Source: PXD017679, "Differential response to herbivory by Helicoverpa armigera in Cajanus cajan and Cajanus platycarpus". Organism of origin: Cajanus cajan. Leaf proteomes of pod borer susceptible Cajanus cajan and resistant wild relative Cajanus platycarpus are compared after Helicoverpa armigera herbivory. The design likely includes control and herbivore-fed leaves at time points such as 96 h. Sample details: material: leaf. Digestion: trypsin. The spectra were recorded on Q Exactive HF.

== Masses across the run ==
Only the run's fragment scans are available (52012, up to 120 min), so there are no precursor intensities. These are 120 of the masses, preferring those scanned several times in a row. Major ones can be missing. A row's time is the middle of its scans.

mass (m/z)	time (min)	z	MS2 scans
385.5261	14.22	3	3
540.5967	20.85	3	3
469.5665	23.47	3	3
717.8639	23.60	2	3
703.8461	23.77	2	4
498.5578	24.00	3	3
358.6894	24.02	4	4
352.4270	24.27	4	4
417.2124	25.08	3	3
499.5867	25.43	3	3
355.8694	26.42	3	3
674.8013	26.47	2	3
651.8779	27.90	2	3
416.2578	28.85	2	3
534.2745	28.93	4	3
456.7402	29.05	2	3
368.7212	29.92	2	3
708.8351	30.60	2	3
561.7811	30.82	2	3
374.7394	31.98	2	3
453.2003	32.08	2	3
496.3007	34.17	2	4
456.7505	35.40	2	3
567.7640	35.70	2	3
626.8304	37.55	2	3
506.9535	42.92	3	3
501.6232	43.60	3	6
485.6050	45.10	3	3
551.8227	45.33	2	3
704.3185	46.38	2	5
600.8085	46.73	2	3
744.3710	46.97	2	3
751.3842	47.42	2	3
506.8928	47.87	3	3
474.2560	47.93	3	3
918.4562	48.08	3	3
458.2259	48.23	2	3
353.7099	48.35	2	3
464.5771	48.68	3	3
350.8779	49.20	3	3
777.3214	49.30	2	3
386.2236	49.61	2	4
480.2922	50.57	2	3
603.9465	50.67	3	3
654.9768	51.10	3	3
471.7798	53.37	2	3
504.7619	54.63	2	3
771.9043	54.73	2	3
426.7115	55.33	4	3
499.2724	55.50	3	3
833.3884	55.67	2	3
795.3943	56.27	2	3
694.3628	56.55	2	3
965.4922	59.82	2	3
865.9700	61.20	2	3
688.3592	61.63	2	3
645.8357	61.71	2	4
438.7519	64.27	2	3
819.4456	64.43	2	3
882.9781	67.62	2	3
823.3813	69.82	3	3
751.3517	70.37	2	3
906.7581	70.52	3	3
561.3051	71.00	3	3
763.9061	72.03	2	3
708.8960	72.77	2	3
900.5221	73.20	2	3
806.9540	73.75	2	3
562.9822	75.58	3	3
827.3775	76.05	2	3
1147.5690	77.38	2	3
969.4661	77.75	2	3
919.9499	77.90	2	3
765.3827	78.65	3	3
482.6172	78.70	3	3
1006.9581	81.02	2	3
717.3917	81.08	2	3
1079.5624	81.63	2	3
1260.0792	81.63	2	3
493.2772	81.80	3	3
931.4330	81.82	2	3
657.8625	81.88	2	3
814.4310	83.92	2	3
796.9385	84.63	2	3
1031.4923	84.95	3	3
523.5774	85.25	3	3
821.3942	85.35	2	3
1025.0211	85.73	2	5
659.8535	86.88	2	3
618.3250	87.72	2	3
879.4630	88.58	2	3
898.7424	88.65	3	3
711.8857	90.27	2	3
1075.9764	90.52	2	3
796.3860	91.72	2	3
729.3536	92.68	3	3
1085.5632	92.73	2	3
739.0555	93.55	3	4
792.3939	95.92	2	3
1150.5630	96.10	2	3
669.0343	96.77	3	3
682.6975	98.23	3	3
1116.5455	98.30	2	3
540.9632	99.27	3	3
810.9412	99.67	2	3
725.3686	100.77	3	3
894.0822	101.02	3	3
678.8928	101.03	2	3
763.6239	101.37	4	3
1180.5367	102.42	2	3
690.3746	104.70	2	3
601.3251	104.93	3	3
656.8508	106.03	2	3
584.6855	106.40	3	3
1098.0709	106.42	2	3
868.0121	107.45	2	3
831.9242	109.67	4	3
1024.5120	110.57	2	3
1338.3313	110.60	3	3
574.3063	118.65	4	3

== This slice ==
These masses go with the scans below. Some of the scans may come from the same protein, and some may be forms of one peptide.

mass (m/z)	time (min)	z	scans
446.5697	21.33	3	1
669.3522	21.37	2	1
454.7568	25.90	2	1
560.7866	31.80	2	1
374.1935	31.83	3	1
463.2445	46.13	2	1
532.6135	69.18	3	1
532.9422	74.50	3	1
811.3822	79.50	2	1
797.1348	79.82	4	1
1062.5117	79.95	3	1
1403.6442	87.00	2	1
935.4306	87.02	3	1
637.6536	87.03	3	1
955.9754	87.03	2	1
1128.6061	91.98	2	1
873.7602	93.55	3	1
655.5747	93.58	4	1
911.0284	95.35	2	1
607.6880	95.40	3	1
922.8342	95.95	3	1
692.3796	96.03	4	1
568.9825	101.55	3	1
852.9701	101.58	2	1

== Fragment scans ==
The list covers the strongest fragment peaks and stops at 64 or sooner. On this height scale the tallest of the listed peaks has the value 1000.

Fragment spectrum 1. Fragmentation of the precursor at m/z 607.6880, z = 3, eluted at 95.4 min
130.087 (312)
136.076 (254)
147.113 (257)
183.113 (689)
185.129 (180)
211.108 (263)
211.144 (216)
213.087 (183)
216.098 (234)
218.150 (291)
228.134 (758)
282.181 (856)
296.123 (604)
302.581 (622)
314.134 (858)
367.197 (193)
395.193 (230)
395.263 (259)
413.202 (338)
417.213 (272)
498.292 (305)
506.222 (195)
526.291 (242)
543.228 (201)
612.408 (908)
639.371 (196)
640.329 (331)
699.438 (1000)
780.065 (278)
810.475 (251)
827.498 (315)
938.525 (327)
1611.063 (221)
Assignments:
ion	m/z
y1	147.113
y2	218.150
y6	612.408
y7	699.438
y8	827.498
b2	228.134
b6	640.329
y1-NH3	130.087
y8-NH3	810.475
y9-NH3	938.525
b2-NH3	211.108
int(PLA)	282.181
int(PDT-H2O)	296.123
int(PDT)	314.134
int(PLAL)	395.263
int(PDTV)	413.202
int(PDTVLL)	639.371
Putative peptide: LNPDTVLLQQSPLALAK, 0.90
Protein: Xaa-Pro aminopeptidase (KK1_013029, A0A151TI69)

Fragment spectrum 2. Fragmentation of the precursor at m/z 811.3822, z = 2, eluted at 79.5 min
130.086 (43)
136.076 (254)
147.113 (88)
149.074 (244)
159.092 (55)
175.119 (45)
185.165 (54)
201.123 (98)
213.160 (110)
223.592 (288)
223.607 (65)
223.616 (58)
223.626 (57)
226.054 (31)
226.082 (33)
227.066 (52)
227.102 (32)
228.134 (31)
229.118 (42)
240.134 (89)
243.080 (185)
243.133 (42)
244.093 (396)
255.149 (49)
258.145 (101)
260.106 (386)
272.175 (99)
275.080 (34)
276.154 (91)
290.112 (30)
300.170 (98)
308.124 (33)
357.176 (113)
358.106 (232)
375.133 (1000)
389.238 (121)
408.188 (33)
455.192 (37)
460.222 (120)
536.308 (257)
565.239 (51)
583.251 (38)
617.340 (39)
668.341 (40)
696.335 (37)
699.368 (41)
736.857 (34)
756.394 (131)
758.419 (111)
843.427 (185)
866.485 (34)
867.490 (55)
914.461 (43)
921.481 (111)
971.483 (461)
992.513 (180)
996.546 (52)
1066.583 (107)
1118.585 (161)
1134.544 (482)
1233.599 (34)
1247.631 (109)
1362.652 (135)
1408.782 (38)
Assignments:
ion	m/z
y1	147.113
y2	276.154
y3	389.238
y4	536.308
y5	699.368
y6	756.394
y7	843.427
y8	914.461
y9	971.483
y10	1134.544
y11	1247.631
y12	1362.652
b2	260.106
b3	375.133
y1-NH3	130.086
y2-H2O	258.145
y13-H2O++	736.857
b2-NH3	243.080
b3-NH3	358.106
int(DI-CO)	201.123
int(DI)	229.118
int(LE)	243.133
int(QD)	244.093
int(SGY-H2O)	290.112
int(SGY)	308.124
int(QDI)	357.176
int(SGYF)	455.192
immonium Y	136.076
Putative peptide: MQDIYGASGYFLEK, 0.99
Protein: Xaa-Pro aminopeptidase (KK1_013029, A0A151TI69)

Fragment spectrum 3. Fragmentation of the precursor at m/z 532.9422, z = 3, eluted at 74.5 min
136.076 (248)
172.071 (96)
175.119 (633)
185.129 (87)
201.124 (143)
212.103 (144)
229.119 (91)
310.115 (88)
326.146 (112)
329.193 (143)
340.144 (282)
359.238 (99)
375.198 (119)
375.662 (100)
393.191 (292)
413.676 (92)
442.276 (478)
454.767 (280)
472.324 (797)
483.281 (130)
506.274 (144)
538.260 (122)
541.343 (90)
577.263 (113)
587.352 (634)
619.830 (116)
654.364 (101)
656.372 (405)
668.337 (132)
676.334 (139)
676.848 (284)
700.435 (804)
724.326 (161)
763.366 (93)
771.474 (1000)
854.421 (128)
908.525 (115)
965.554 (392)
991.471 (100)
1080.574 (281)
Assignments:
ion	m/z
y1	175.119
y3	359.238
y4	472.324
y5	587.352
y6	700.435
y7	771.474
y8	908.525
y8++	454.767
y9	965.554
y9++	483.281
y10	1080.574
y12++	619.830
y13++	676.848
b8++	413.676
b13++	676.334
y13-NH3++	668.337
int(NG)	172.071
int(AL)	185.129
int(LD-CO)	201.124
int(PN)	212.103
int(LD)	229.119
int(N[+0.9840]GH)	310.115
Putative peptide: FPNGTN[+0.9840]GHALDILAR, 0.98
Protein: Xaa-Pro aminopeptidase (KK1_013029, A0A151TI69)

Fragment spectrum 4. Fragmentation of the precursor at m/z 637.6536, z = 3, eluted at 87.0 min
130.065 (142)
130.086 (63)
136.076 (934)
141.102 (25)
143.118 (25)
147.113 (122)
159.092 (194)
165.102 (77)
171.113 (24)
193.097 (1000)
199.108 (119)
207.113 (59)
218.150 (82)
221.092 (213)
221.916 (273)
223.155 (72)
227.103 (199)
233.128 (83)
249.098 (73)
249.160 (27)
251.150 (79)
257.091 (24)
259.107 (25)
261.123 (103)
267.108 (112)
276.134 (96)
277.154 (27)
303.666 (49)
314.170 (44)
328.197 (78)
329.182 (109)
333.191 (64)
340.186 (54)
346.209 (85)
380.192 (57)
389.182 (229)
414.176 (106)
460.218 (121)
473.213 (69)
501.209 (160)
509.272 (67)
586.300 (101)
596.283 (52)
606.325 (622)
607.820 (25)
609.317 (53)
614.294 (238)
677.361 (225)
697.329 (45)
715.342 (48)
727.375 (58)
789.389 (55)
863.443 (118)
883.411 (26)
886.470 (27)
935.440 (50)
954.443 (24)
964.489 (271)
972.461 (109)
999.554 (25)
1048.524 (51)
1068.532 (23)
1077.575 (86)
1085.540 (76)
Assignments:
ion	m/z
y1	147.113
y2	218.150
y3	346.209
y4	509.272
y5	606.325
y5++	303.666
y6	677.361
y7	863.443
y8	964.489
y9	1077.575
y10++	607.820
y13++	789.389
b2	221.092
y1-NH3	130.086
y3-H2O	328.197
y3-NH3	329.182
a2	193.097
int(HI-CO)	223.155
int(PY-CO)	233.128
int(EH-H2O)	249.098
int(YL-CO)	249.160
int(HI)	251.150
int(PY)	261.123
int(EH)	267.108
int(YL)	277.154
int(EHI)	380.192
int(PYQ)	389.182
int(FEH)	414.176
int(APYQ)	460.218
int(SFEH)	501.209
immonium Y	136.076
immonium W	159.092
Putative peptide: GYLSFEHITWAPYQAK, 0.99
Protein: Xaa-Pro aminopeptidase (KK1_013029, A0A151TI69)

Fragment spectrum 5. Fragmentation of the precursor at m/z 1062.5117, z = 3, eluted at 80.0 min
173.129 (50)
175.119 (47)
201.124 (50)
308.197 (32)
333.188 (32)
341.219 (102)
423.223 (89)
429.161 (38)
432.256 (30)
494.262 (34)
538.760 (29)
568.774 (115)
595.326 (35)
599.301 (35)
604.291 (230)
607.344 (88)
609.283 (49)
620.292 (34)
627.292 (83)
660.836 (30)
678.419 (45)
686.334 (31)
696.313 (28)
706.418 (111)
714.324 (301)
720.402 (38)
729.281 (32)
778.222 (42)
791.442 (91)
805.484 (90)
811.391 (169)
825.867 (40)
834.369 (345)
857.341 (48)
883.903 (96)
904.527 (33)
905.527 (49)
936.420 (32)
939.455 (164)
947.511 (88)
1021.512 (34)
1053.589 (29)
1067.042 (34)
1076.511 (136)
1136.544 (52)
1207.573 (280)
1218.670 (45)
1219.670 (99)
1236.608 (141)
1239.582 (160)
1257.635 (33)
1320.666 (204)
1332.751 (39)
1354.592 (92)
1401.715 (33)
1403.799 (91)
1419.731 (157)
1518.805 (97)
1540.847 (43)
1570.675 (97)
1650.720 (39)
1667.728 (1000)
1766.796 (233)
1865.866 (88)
Assignments:
ion	m/z
y1	175.119
y3	333.188
y4	432.256
y5	595.326
y8	939.455
y9	1076.511
y9++	538.760
y10	1239.582
y10++	620.292
y11	1354.592
y13	1570.675
y14	1667.728
y14++	834.369
y15	1766.796
y15++	883.903
y16	1865.866
y22++	1236.608
b2	201.124
b6	627.292
b7	714.324
b10	1021.512
b11	1136.544
b11++	568.774
b12	1207.573
b12++	604.291
b13	1320.666
b13++	660.836
b14	1419.731
b15	1518.805
b6-H2O	609.283
b7-H2O	696.313
b14-H2O	1401.715
a2	173.129
a6	599.301
a7	686.334
int(PPL)	308.197
int(PPLD)	423.223
int(PSED)	429.161
int(PPLDA)	494.262
int(PPLDAL)	607.344
int(PSEDYH)	729.281
Putative peptide: SLMASHSPPLDALVVPSEDYHQSEYVSAR, 0.99
Protein: Xaa-Pro aminopeptidase (KK1_013029, A0A151TI69)

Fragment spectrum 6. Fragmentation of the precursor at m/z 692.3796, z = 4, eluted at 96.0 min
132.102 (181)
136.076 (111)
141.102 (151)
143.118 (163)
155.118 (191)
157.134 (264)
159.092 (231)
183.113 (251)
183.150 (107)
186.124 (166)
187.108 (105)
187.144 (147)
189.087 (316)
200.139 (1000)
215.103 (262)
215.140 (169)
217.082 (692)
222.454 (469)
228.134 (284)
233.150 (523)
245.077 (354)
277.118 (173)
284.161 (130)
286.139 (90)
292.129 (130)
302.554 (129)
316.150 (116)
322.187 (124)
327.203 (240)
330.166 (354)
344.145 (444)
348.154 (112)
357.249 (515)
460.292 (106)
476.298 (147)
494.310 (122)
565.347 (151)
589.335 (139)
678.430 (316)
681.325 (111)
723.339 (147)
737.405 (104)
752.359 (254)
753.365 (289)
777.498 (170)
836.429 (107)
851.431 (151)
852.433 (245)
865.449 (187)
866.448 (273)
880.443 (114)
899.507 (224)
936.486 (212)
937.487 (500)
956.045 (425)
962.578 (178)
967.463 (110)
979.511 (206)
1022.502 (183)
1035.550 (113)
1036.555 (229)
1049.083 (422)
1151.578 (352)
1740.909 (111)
Assignments:
ion	m/z
y3	357.249
y4	494.310
y5	565.347
y6	678.430
y7	777.498
y9	962.578
y16++	899.507
y17++	956.045
y18++	1049.083
b2	228.134
b3	327.203
y4-H2O	476.298
a2	200.139
int(IAH)	322.187
int(VDE)	344.145
immonium W	159.092
Putative peptide: NLVDEVWINRPPEEINAVIAHPLK, 0.99
Protein: Xaa-Pro aminopeptidase (KK1_013029, A0A151TI69)
Probable co-eluting peptide: AIKFEFEAVDTI (2+, m/z 691.86): y1 132.102, y2 233.150, b4 460.292, b5 589.335, b7 865.449, b8 936.486, b9 1035.550

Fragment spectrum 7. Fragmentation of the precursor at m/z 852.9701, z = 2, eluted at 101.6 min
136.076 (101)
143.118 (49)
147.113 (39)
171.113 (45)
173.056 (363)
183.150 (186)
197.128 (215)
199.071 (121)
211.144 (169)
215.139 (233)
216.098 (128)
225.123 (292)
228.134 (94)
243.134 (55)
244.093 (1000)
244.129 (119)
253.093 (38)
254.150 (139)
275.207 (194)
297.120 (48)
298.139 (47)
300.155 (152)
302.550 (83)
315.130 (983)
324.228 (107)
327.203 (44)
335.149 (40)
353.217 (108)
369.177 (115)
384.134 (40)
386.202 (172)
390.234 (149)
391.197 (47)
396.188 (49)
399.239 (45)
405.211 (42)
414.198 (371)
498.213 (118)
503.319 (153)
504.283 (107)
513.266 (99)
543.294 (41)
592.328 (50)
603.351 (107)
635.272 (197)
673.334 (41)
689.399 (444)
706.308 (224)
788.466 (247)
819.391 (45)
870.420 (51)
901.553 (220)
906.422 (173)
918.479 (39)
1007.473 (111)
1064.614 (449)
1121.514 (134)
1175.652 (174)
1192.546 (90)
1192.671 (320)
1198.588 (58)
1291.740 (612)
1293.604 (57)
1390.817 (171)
Assignments:
ion	m/z
y1	147.113
y2	275.207
y3	390.234
y4	503.319
y5	689.399
y6	788.466
y7	901.553
y8	1064.614
y9	1192.671
y10	1291.740
y11	1390.817
b2	173.056
b3	244.093
b4	315.130
b5	414.198
b6	513.266
y9-NH3	1175.652
b4-H2O	297.120
b5-H2O	396.188
a3	216.098
a5	386.202
int(AV-CO)	143.118
int(AV)	171.113
int(VQ)	228.134
int(DK)	244.129
int(VVQ)	327.203
int(VQY)	391.197
int(LVW)	399.239
int(QYL)	405.211
int(VQYL)	504.283
int(WLDK)	543.294
immonium Y	136.076
Putative peptide: DGAAVVQYLVWLDKK, 0.99
Protein: Xaa-Pro aminopeptidase (KK1_013029, A0A151TI69)

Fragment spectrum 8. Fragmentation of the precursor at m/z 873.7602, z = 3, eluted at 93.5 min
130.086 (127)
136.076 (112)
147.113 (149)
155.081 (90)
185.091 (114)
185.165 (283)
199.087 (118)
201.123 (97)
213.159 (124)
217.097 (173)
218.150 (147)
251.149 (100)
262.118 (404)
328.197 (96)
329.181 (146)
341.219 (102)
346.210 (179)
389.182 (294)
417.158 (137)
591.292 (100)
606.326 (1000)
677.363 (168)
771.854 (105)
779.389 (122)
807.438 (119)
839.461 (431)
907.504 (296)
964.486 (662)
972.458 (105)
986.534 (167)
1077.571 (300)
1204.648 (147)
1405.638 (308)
Against scan 4, this peptide measures about 708.32 Da heavier. Recurring here: that scan's y1, y2, y3, y5, y6, y8 and y9.
Assignments:
ion	m/z
y1	147.113
y2	218.150
y3	346.210
y5	606.326
y6	677.363
y8	964.486
y9	1077.571
b2	262.118
b12	1405.638
b13++	771.854
y1-NH3	130.086
y2-NH3	201.123
y3-H2O	328.197
y3-NH3	329.181
int(HI)	251.149
int(PYQ)	389.182
immonium Y	136.076
Putative peptide: FNFGDKGYLSFEHITWAPYQAK, 0.90
Protein: Xaa-Pro aminopeptidase (KK1_013029, A0A151TI69)

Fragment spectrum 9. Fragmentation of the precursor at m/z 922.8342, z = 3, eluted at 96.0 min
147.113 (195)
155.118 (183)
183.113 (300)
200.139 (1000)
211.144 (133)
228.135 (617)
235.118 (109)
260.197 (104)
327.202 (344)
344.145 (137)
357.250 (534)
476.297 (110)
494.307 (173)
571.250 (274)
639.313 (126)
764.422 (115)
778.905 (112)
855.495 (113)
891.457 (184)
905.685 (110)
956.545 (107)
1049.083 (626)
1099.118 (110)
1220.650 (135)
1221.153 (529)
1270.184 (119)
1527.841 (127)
The same neutral mass as scan 6, in a different charge state and at about the same time. Shared peaks include scan 6's b2, b3, y3, y4 and y18++.
Assignments:
ion	m/z
y1	147.113
y2	260.197
y3	357.250
y4	494.307
y14	1527.841
y14++	764.422
y18++	1049.083
y21++	1220.650
y22++	1270.184
b2	228.135
b3	327.202
y4-H2O	476.297
a2	200.139
int(PL)	211.144
int(HP)	235.118
int(VDE)	344.145
Putative peptide: NLVDEVWINRPPEEINAVIAHPLK, 0.90
Protein: Xaa-Pro aminopeptidase (KK1_013029, A0A151TI69)

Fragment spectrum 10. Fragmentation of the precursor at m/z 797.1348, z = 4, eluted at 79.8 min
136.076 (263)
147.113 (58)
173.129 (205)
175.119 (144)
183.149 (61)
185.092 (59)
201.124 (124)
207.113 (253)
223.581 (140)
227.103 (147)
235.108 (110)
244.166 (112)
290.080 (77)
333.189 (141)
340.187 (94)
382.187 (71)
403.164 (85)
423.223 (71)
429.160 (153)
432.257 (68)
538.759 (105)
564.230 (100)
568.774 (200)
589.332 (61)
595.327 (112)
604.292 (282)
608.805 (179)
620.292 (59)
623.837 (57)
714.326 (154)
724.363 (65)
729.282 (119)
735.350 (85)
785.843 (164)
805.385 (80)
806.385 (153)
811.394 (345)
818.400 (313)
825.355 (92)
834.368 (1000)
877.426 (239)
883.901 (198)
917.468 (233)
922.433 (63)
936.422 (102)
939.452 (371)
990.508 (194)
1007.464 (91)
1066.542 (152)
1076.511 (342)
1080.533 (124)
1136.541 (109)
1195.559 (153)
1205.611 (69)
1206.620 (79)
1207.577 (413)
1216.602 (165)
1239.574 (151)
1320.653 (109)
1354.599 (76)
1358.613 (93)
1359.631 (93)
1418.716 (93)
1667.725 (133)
The same neutral mass as scan 5, in a different charge state and at about the same time. The peaks in common include that scan's y9, y9++, y10, y10++, y11, y14, y14++ and y15++.
Assignments:
ion	m/z
y1	175.119
y3	333.189
y4	432.257
y6	724.363
y7	811.394
y8	939.452
y9	1076.511
y9++	538.759
y10	1239.574
y10++	620.292
y11	1354.599
y13++	785.843
y14	1667.725
y14++	834.368
y15++	883.901
b2	201.124
b7	714.326
b11	1136.541
b11++	568.774
b12	1207.577
b12++	604.292
b13	1320.653
y8-NH3	922.433
y14-H2O++	825.355
a2	173.129
int(SP)	185.092
int(PPLD)	423.223
int(PSED)	429.160
int(PSEDYH)	729.282
immonium Y	136.076
Putative peptide: SLMASHSPPLDALVVPSEDYHQSEYVSAR, 0.99
Protein: Xaa-Pro aminopeptidase (KK1_013029, A0A151TI69)

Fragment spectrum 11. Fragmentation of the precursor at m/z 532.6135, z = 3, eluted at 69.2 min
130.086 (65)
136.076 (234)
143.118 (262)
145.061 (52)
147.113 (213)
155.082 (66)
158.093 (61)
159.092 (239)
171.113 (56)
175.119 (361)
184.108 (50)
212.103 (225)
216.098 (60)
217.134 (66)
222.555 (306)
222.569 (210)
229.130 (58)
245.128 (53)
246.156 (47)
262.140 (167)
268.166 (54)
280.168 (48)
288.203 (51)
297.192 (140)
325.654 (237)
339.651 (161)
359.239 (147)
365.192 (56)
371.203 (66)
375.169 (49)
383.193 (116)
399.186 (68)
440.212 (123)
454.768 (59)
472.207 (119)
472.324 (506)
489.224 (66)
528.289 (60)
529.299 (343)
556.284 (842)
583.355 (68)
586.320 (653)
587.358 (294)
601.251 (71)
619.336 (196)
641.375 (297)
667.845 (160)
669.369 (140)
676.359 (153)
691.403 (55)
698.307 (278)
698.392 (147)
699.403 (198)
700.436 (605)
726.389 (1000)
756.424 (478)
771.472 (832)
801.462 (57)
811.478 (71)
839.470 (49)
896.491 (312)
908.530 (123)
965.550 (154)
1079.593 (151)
Against scan 3, this peptide measures about 0.99 Da lighter. Recurring here: that scan's y1, y3, y4, y6, y7, y8, y8++ and y9. Shifted by that mass, divided by the ion's charge: that scan's y10 to 1079.593, y12++ to 619.336, y13++ to 676.359.
Assignments:
ion	m/z
y1	175.119
y2	246.156
y3	359.239
y4	472.324
y6	700.436
y7	771.472
y8	908.530
y8++	454.768
y9	965.550
y10	1079.593
y12++	619.336
y13++	676.359
b2	245.128
y1-NH3	158.093
y2-NH3	229.130
y13-NH3++	667.845
a2	217.134
Putative peptide: FPNGTNGHALDILAR, 0.99
Protein: Xaa-Pro aminopeptidase (KK1_013029, A0A151TI69)
Probable co-eluting peptide: NIHLFSWPEHC[+57.0215]R (3+, m/z 532.59): b3 365.192, y3 472.207, y4 601.251, y5 698.307

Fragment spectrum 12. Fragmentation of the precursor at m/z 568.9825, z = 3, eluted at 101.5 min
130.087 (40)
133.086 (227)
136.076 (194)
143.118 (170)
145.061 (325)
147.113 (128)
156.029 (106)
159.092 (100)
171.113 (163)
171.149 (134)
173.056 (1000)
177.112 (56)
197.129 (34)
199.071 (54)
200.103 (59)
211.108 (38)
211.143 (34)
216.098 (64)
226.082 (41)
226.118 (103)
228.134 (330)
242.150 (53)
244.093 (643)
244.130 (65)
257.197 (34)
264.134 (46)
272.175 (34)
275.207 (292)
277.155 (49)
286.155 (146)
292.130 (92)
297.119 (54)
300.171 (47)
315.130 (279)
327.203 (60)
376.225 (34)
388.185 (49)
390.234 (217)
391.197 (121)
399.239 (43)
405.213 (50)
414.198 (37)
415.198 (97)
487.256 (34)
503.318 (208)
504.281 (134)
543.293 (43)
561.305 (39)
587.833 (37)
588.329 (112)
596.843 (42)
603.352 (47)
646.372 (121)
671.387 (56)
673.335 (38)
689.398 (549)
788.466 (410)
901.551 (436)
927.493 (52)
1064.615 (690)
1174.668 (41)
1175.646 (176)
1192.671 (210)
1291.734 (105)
Same neutral mass as scan 7, at another charge and at about the same time. Shared peaks include that scan's y3, y4, y5, y6, y7, y8, y9 and y10.
Assignments:
ion	m/z
y1	147.113
y2	275.207
y3	390.234
y4	503.318
y5	689.398
y6	788.466
y7	901.551
y8	1064.615
y9	1192.671
y9++	596.843
y10	1291.734
y10++	646.372
b2	173.056
b3	244.093
b4	315.130
b5	414.198
y1-NH3	130.087
y2-H2O	257.197
y5-H2O	671.387
y9-H2O	1174.668
y9-NH3	1175.646
y9-H2O++	587.833
y9-NH3++	588.329
b3-H2O	226.082
b4-H2O	297.119
a2	145.061
a3	216.098
int(AV-CO)	143.118
int(AV)	171.113
int(GAA)	200.103
int(VQ)	228.134
int(AAV)	242.150
int(DK)	244.130
int(QY-CO)	264.134
int(WL-CO)	272.175
int(YL)	277.155
int(VW)	286.155
int(QY)	292.130
int(WL)	300.171
int(VVQ)	327.203
int(YLV)	376.225
int(VQY)	391.197
int(LVW)	399.239
int(QYL)	405.213
int(WLD)	415.198
int(VQYL)	504.281
int(WLDK)	543.293
immonium Y	136.076
immonium W	159.092
Putative peptide: DGAAVVQYLVWLDKK, 0.99
Protein: Xaa-Pro aminopeptidase (KK1_013029, A0A151TI69)

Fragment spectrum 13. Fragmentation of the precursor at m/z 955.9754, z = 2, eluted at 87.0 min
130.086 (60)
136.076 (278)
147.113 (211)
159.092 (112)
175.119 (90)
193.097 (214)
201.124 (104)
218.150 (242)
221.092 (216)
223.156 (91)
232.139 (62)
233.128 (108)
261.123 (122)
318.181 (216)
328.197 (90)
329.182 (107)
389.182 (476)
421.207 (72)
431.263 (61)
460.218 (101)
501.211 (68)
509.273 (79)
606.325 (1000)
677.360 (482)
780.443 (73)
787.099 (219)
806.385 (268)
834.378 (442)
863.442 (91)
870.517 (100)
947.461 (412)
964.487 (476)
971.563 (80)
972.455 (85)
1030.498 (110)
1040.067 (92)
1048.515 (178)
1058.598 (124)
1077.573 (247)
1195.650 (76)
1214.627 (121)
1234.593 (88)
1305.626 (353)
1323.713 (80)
The same neutral mass as scan 4, in a different charge state and at about the same time. Recurring here: scan 4's y1, y2, y4, y5, y6, y7, y8 and y9.
Assignments:
ion	m/z
y1	147.113
y2	218.150
y4	509.273
y5	606.325
y6	677.360
y7	863.442
y8	964.487
y9	1077.573
y10	1214.627
b2	221.092
b4	421.207
b7	834.378
b8	947.461
b9	1048.515
b10	1234.593
b11	1305.626
y1-NH3	130.086
y2-NH3	201.124
y3-H2O	328.197
y3-NH3	329.182
b9-H2O	1030.498
a2	193.097
a7	806.385
int(PY-CO)	233.128
int(PY)	261.123
int(PYQ)	389.182
int(APYQ)	460.218
int(SFEH)	501.211
immonium Y	136.076
immonium W	159.092
Putative peptide: GYLSFEHITWAPYQAK, 0.99
Protein: Xaa-Pro aminopeptidase (KK1_013029, A0A151TI69)

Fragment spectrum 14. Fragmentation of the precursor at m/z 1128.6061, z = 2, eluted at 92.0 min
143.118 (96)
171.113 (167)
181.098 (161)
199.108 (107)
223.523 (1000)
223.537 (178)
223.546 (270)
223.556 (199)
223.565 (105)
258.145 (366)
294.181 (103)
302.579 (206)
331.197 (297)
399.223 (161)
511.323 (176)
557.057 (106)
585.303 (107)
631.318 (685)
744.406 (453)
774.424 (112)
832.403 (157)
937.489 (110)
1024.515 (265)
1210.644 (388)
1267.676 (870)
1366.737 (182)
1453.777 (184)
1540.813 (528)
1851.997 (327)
Assignments:
ion	m/z
y3	331.197
y5	631.318
y6	744.406
y11	1210.644
y12	1267.676
y13	1366.737
y14	1453.777
y15	1540.813
y18	1851.997
b2	171.113
b3	258.145
b6-H2O	585.303
a2	143.118
int(PT-H2O)	181.098
int(PT)	199.108
int(PTIS)	399.223
Putative peptide: GLSFPTISSVGPNAAIIHYSPK, 0.99
Protein: Xaa-Pro aminopeptidase (KK1_013029, A0A151TI69)

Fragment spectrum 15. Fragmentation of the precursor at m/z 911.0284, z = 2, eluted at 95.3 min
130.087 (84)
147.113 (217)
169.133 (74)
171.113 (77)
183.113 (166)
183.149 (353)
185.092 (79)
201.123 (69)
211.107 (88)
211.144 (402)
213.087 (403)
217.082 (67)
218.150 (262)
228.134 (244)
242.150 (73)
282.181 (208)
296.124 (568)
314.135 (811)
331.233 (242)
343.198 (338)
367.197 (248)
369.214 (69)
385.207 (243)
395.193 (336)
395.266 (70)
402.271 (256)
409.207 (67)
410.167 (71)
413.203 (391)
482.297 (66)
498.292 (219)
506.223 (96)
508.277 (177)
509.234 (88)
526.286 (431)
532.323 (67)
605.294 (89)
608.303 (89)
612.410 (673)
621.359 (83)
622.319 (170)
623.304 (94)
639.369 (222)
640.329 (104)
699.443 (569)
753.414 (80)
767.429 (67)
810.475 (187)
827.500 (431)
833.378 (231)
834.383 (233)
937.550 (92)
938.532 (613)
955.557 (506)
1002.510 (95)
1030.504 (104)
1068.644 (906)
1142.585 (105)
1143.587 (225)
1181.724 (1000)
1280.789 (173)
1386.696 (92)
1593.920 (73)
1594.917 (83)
The same neutral mass as scan 1, at another charge and at about the same time. The peaks in common include scan 1's b2, b6, y1, y2, y6, y7 and y8.
Assignments:
ion	m/z
y1	147.113
y2	218.150
y3	331.233
y4	402.271
y6	612.410
y7	699.443
y8	827.500
y9	955.557
y10	1068.644
y11	1181.724
y12	1280.789
y15	1593.920
b2	228.134
b6	640.329
b7	753.414
y1-NH3	130.087
y2-NH3	201.123
y8-NH3	810.475
y9-H2O	937.550
y9-NH3	938.532
b2-NH3	211.107
b6-H2O	622.319
b6-NH3	623.304
int(PL-CO)	183.149
int(SP)	185.092
int(PL)	211.144
int(PD)	213.087
int(DT)	217.082
int(LQ)	242.150
int(PLA)	282.181
int(PDT-H2O)	296.124
int(PDT)	314.135
int(SPLA)	369.214
int(PLAL)	395.266
int(PDTV)	413.203
int(PDTVL)	526.286
int(PDTVLL)	639.369
y15 isotope	1594.917
Putative peptide: LNPDTVLLQQSPLALAK, 0.99
Protein: Xaa-Pro aminopeptidase (KK1_013029, A0A151TI69)

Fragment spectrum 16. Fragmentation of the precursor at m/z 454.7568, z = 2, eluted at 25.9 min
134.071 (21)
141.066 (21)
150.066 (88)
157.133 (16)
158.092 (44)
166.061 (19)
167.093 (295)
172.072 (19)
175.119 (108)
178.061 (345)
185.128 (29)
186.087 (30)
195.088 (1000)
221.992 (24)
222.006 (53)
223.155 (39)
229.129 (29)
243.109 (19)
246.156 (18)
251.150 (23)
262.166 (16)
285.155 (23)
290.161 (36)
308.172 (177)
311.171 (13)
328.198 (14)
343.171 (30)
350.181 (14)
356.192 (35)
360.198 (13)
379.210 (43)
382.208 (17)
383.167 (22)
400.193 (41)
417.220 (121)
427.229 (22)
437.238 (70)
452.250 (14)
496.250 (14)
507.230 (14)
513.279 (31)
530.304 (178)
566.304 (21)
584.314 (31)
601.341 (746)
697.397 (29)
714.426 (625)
Assignments:
ion	m/z
y1	175.119
y2	246.156
y3	360.198
y4	417.220
y5	530.304
y6	601.341
y7	714.426
b2	195.088
b3	308.172
b4	379.210
y1-NH3	158.092
y2-NH3	229.129
y3-NH3	343.171
y4-NH3	400.193
y5-NH3	513.279
y6-NH3	584.314
y7-NH3	697.397
b3-H2O	290.161
a2	167.093
int(IA-CO)	157.133
int(GN)	172.072
int(IA)	185.128
int(NA)	186.087
int(HI-CO)	223.155
int(GNA)	243.109
int(HI)	251.150
int(LGN)	285.155
int(ALGN)	356.192
Putative peptide: GHIALGNAR, 0.99
Protein: Xaa-Pro aminopeptidase (KK1_013029, A0A151TI69)

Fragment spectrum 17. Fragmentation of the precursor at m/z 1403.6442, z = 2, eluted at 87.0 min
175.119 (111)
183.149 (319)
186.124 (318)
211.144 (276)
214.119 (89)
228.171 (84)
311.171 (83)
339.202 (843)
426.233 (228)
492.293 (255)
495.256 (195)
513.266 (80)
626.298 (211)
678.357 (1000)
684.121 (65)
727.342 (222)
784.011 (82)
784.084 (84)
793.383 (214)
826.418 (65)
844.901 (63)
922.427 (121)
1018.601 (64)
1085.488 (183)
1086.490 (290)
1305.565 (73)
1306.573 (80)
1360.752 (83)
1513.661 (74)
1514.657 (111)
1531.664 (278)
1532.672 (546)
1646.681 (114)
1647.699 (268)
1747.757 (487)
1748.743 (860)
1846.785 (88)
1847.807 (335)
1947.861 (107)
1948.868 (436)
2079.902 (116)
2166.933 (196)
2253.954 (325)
Assignments:
ion	m/z
y1	175.119
y4	492.293
y6	678.357
y7	793.383
y8	922.427
y9	1085.488
y11	1305.565
y13	1531.664
y15	1747.757
y17	1947.861
b2	214.119
b3	311.171
y13-H2O	1513.661
y13-NH3	1514.657
b20-NH3	2166.933
a2	186.124
int(PLQ)	339.202
int(PLQS)	426.233
int(PLQSS)	513.266
y9 isotope	1086.490
y11 isotope	1306.573
y13 isotope	1532.672
y17 isotope	1948.868
Putative peptide: NVPLQSSMTVTDEPGYYEDGEFGIR at M+2, 0.99
Protein: Xaa-Pro aminopeptidase (KK1_013029, A0A151TI69)

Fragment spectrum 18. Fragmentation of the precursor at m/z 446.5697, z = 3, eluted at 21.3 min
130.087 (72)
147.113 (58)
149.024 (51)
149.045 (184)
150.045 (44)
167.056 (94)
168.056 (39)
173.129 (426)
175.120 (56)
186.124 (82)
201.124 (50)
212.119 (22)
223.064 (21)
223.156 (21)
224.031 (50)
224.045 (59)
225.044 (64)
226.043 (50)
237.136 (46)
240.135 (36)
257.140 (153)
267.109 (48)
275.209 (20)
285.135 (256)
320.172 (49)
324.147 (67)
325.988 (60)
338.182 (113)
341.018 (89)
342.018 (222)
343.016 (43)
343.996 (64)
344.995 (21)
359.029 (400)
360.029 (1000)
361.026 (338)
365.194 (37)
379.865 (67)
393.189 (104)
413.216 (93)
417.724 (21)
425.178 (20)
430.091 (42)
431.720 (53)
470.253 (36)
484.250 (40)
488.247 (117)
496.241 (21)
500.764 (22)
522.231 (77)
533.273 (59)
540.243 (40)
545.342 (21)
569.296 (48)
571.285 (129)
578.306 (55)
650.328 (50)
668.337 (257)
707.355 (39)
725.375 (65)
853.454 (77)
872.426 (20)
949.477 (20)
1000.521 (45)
Assignments:
ion	m/z
y1	147.113
y3	413.216
y4	484.250
y5	571.285
y6	668.337
y8	853.454
y9	1000.521
y9++	500.764
y10++	569.296
y10+++	379.865
b2	201.124
b3	338.182
y1-NH3	130.087
y6-H2O	650.328
b3-H2O	320.172
a2	173.129
int(PSAH)	393.189
int(SAHE)	425.178
int(HFGK)	470.253
int(PSAHE)	522.231
Putative peptide: TVHFGKPSAHEK, 0.99
Protein: Xaa-Pro aminopeptidase (KK1_013029, A0A151TI69)

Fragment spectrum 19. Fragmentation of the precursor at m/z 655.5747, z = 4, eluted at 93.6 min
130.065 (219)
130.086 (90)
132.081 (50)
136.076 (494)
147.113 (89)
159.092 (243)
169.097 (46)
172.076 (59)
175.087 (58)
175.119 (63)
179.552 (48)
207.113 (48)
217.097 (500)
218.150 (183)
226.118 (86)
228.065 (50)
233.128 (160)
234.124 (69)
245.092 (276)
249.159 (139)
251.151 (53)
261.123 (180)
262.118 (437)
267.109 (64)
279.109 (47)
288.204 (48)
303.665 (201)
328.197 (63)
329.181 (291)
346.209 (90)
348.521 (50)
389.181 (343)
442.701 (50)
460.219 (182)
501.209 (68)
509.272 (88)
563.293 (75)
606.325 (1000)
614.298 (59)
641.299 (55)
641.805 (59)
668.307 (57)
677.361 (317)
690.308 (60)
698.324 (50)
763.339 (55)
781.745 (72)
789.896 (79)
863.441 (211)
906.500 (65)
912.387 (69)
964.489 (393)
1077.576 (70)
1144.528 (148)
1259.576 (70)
Same neutral mass as scan 8, at another charge and at about the same time. Shared peaks include scan 8's b2, y1, y2, y3, y5, y6, y8 and y9.
Assignments:
ion	m/z
y1	147.113
y2	218.150
y3	346.209
y4	509.272
y5	606.325
y5++	303.665
y6	677.361
y7	863.441
y8	964.489
y9	1077.576
b2	262.118
y1-NH3	130.086
y3-H2O	328.197
y3-NH3	329.181
b2-NH3	245.092
b8-NH3	912.387
b11-NH3	1259.576
b13-NH3++	763.339
a2	234.124
int(AP)	169.097
int(PY-CO)	233.128
int(HI)	251.151
int(PY)	261.123
int(EH)	267.109
int(PYQ)	389.181
int(APYQ)	460.219
int(SFEH)	501.209
immonium Y	136.076
immonium W	159.092
Putative peptide: FNFGDKGYLSFEHITWAPYQAK, 0.90
Protein: Xaa-Pro aminopeptidase (KK1_013029, A0A151TI69)

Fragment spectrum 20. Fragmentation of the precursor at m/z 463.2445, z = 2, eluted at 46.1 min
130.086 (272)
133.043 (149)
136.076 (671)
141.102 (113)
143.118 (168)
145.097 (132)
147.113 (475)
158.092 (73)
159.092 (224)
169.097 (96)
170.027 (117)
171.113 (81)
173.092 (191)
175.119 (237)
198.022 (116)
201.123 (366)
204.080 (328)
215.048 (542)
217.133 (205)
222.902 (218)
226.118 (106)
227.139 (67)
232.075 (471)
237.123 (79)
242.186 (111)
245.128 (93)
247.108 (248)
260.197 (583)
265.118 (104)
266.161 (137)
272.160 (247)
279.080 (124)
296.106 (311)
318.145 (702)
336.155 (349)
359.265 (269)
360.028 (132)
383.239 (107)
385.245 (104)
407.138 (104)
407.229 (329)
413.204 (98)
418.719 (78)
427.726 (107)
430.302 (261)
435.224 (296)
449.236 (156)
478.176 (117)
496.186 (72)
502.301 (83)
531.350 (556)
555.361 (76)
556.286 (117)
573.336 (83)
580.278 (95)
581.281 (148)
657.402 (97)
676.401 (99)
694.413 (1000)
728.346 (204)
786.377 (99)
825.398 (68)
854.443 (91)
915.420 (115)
Assignments:
ion	m/z
y1	147.113
y2	260.197
y3	359.265
y4	430.302
y5	531.350
y6	694.413
y7	854.443
y7++	427.726
b2	232.075
b4	496.186
y1-NH3	130.086
y2-H2O	242.186
y6-H2O	676.401
y7-H2O++	418.719
b4-H2O	478.176
a2	204.080
int(TAV)	272.160
int(YTA-H2O)	318.145
int(YTA)	336.155
int(TAVL)	385.245
int(YTAV)	435.224
immonium C(cam)	133.043
immonium Y	136.076
Putative peptide: AC[+57.0215]YTAVLK, 0.99
Protein: Xaa-Pro aminopeptidase (KK1_013029, A0A151TI69)

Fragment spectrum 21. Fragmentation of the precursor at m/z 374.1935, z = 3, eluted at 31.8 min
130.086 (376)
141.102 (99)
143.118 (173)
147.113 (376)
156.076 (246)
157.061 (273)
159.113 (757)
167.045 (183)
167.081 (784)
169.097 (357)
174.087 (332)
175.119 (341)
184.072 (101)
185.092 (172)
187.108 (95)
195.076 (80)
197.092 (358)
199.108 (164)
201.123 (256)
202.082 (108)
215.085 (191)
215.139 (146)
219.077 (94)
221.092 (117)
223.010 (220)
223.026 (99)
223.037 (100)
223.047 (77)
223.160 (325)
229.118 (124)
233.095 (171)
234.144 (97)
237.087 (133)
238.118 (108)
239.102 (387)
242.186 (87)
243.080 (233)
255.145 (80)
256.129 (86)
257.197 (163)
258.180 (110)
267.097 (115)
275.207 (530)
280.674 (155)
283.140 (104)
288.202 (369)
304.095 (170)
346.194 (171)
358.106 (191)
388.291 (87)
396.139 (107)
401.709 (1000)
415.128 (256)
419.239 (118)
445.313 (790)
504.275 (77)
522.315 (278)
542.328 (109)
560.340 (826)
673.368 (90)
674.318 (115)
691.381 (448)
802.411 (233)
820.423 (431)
Assignments:
ion	m/z
y1	147.113
y2	275.207
y3	388.291
y4	445.313
y4++	223.160
y5	560.340
y5++	280.674
y6	691.381
y6++	346.194
y7	820.423
b2	202.082
y1-NH3	130.086
y2-H2O	257.197
y2-NH3	258.180
y5-H2O	542.328
y6-H2O	673.368
y7-H2O	802.411
y7-H2O++	401.709
b2-H2O	184.072
b3-H2O	283.140
a2	174.087
int(SV-CO)	159.113
int(SV-H2O)	169.097
int(SV)	187.108
int(VE-CO)	201.123
int(VE)	229.118
int(LK)	242.186
int(MDG)	304.095
Putative peptide: NSVEMDGLKK, 0.99
Protein: Xaa-Pro aminopeptidase (KK1_013029, A0A151TI69)

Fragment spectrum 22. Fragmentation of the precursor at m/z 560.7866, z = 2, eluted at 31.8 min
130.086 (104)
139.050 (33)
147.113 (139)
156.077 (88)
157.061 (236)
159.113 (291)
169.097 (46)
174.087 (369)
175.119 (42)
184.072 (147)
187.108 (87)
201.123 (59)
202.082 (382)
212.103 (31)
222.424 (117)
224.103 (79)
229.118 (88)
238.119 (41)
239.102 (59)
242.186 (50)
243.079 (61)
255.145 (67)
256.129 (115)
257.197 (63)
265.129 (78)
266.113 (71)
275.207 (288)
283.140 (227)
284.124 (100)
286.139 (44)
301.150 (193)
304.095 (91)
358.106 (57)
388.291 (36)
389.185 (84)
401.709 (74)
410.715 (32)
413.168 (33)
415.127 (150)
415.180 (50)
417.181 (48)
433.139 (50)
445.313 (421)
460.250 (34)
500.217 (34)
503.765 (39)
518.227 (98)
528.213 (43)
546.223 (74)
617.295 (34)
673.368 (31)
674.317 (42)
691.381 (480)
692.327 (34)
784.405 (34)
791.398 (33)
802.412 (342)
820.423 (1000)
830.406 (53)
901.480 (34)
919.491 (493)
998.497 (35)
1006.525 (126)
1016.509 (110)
Same neutral mass as scan 21, at another charge and at about the same time. The peaks in common include scan 21's b2, y1, y2, y3, y4, y6 and y7.
Assignments:
ion	m/z
y1	147.113
y2	275.207
y3	388.291
y4	445.313
y6	691.381
y7	820.423
y7++	410.715
y8	919.491
y8++	460.250
y9	1006.525
y9++	503.765
b2	202.082
b3	301.150
y1-NH3	130.086
y2-H2O	257.197
y6-H2O	673.368
y7-H2O	802.412
y7-H2O++	401.709
y8-H2O	901.480
b2-H2O	184.072
b3-H2O	283.140
b3-NH3	284.124
b4-NH3	413.168
a2	174.087
int(SV-CO)	159.113
int(SV-H2O)	169.097
int(SV)	187.108
int(VE-CO)	201.123
int(VE)	229.118
int(LK)	242.186
int(DGL)	286.139
int(MDG)	304.095
int(MDGL)	417.181
int(EMDG)	433.139
Putative peptide: NSVEMDGLKK, 0.99
Protein: Xaa-Pro aminopeptidase (KK1_013029, A0A151TI69)

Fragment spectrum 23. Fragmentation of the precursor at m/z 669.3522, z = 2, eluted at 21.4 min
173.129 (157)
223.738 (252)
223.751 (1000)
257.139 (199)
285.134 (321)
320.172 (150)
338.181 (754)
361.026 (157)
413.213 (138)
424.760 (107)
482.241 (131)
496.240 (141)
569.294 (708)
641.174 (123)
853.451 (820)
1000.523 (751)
The same neutral mass as scan 18, at another charge and at about the same time. The peaks in common include scan 18's b3, y3, y8, y9 and y10++.
Assignments:
ion	m/z
y3	413.213
y8	853.451
y9	1000.523
y10++	569.294
b3	338.181
b3-H2O	320.172
a2	173.129
int(HF-CO)	257.139
int(HF)	285.134
Putative peptide: TVHFGKPSAHEK, 0.90
Protein: Xaa-Pro aminopeptidase (KK1_013029, A0A151TI69)

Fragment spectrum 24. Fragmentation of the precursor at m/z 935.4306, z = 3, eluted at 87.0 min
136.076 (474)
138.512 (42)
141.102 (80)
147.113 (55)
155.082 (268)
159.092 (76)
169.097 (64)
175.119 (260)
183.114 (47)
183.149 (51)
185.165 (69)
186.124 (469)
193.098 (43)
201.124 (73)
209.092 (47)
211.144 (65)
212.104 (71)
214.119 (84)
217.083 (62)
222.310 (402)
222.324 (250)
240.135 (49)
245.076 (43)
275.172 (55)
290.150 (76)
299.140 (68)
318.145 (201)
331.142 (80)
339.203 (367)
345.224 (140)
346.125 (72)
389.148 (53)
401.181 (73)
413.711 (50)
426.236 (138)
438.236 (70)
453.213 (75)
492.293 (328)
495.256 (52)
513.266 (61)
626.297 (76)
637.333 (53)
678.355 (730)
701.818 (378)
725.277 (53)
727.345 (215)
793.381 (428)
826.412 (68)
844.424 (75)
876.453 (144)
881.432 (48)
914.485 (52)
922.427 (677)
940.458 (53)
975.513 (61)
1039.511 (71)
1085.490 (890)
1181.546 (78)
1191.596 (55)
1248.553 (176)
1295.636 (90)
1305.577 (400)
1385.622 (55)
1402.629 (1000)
Assignments:
ion	m/z
y1	175.119
y3	345.224
y4	492.293
y6	678.355
y7	793.381
y8	922.427
y9	1085.490
y10	1248.553
y11	1305.577
y12++	701.818
b2	214.119
b9-H2O	940.458
b10-H2O	1039.511
b13-NH3	1385.622
a2	186.124
int(PG)	155.082
int(TV-H2O)	183.114
int(PL-CO)	183.149
int(TV)	201.124
int(PL)	211.144
int(TD)	217.083
int(DE)	245.076
int(PGY)	318.145
int(PLQ)	339.203
int(TDE)	346.125
int(PLQS)	426.236
int(PLQSS)	513.266
int(PGYYED)	725.277
immonium Y	136.076
Putative peptide: NVPLQSSMTVTDEPGYYEDGEFGIR, 0.90
Protein: Xaa-Pro aminopeptidase (KK1_013029, A0A151TI69)

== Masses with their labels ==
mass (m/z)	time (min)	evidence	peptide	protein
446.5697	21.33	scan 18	TVHFGKPSAHEK	Xaa-Pro aminopeptidase (A0A151TI69)
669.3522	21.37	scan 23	TVHFGKPSAHEK	Xaa-Pro aminopeptidase (A0A151TI69)
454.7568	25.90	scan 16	GHIALGNAR	Xaa-Pro aminopeptidase (A0A151TI69)
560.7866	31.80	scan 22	NSVEMDGLKK	Xaa-Pro aminopeptidase (A0A151TI69)
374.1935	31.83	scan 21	NSVEMDGLKK	Xaa-Pro aminopeptidase (A0A151TI69)
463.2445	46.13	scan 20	AC[+57.0215]YTAVLK	Xaa-Pro aminopeptidase (A0A151TI69)
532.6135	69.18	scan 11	FPNGTNGHALDILAR	Xaa-Pro aminopeptidase (A0A151TI69)
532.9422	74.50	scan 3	FPNGTN[+0.9840]GHALDILAR	Xaa-Pro aminopeptidase (A0A151TI69)
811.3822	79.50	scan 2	MQDIYGASGYFLEK	Xaa-Pro aminopeptidase (A0A151TI69)
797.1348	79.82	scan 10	SLMASHSPPLDALVVPSEDYHQSEYVSAR	Xaa-Pro aminopeptidase (A0A151TI69)
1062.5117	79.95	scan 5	SLMASHSPPLDALVVPSEDYHQSEYVSAR	Xaa-Pro aminopeptidase (A0A151TI69)
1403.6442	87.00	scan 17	NVPLQSSMTVTDEPGYYEDGEFGIR at M+2	Xaa-Pro aminopeptidase (A0A151TI69)
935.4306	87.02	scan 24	NVPLQSSMTVTDEPGYYEDGEFGIR	Xaa-Pro aminopeptidase (A0A151TI69)
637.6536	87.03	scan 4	GYLSFEHITWAPYQAK	Xaa-Pro aminopeptidase (A0A151TI69)
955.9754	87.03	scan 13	GYLSFEHITWAPYQAK	Xaa-Pro aminopeptidase (A0A151TI69)
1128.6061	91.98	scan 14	GLSFPTISSVGPNAAIIHYSPK	Xaa-Pro aminopeptidase (A0A151TI69)
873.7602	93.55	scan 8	FNFGDKGYLSFEHITWAPYQAK	Xaa-Pro aminopeptidase (A0A151TI69)
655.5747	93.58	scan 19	FNFGDKGYLSFEHITWAPYQAK	Xaa-Pro aminopeptidase (A0A151TI69)
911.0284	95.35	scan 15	LNPDTVLLQQSPLALAK	Xaa-Pro aminopeptidase (A0A151TI69)
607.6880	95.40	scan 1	LNPDTVLLQQSPLALAK	Xaa-Pro aminopeptidase (A0A151TI69)
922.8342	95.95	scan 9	NLVDEVWINRPPEEINAVIAHPLK	Xaa-Pro aminopeptidase (A0A151TI69)
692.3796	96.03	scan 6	NLVDEVWINRPPEEINAVIAHPLK	Xaa-Pro aminopeptidase (A0A151TI69)
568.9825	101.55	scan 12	DGAAVVQYLVWLDKK	Xaa-Pro aminopeptidase (A0A151TI69)
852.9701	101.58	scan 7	DGAAVVQYLVWLDKK	Xaa-Pro aminopeptidase (A0A151TI69)

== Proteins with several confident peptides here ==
- Scans 1, 2, 3, 4, 5, 6, 7, 8, 9, 10, 11, 12, 13, 14, 15, 16, 17, 18, 19, 20, 21, 22, 23 and 24: 14 peptides of Xaa-Pro aminopeptidase (KK1_013029, A0A151TI69). These scans cover residues 10-38, 139-162, 303-319, 323-332, 337-365, 400-421, 452-495, 534-558 and 572-593 of its 640 residues.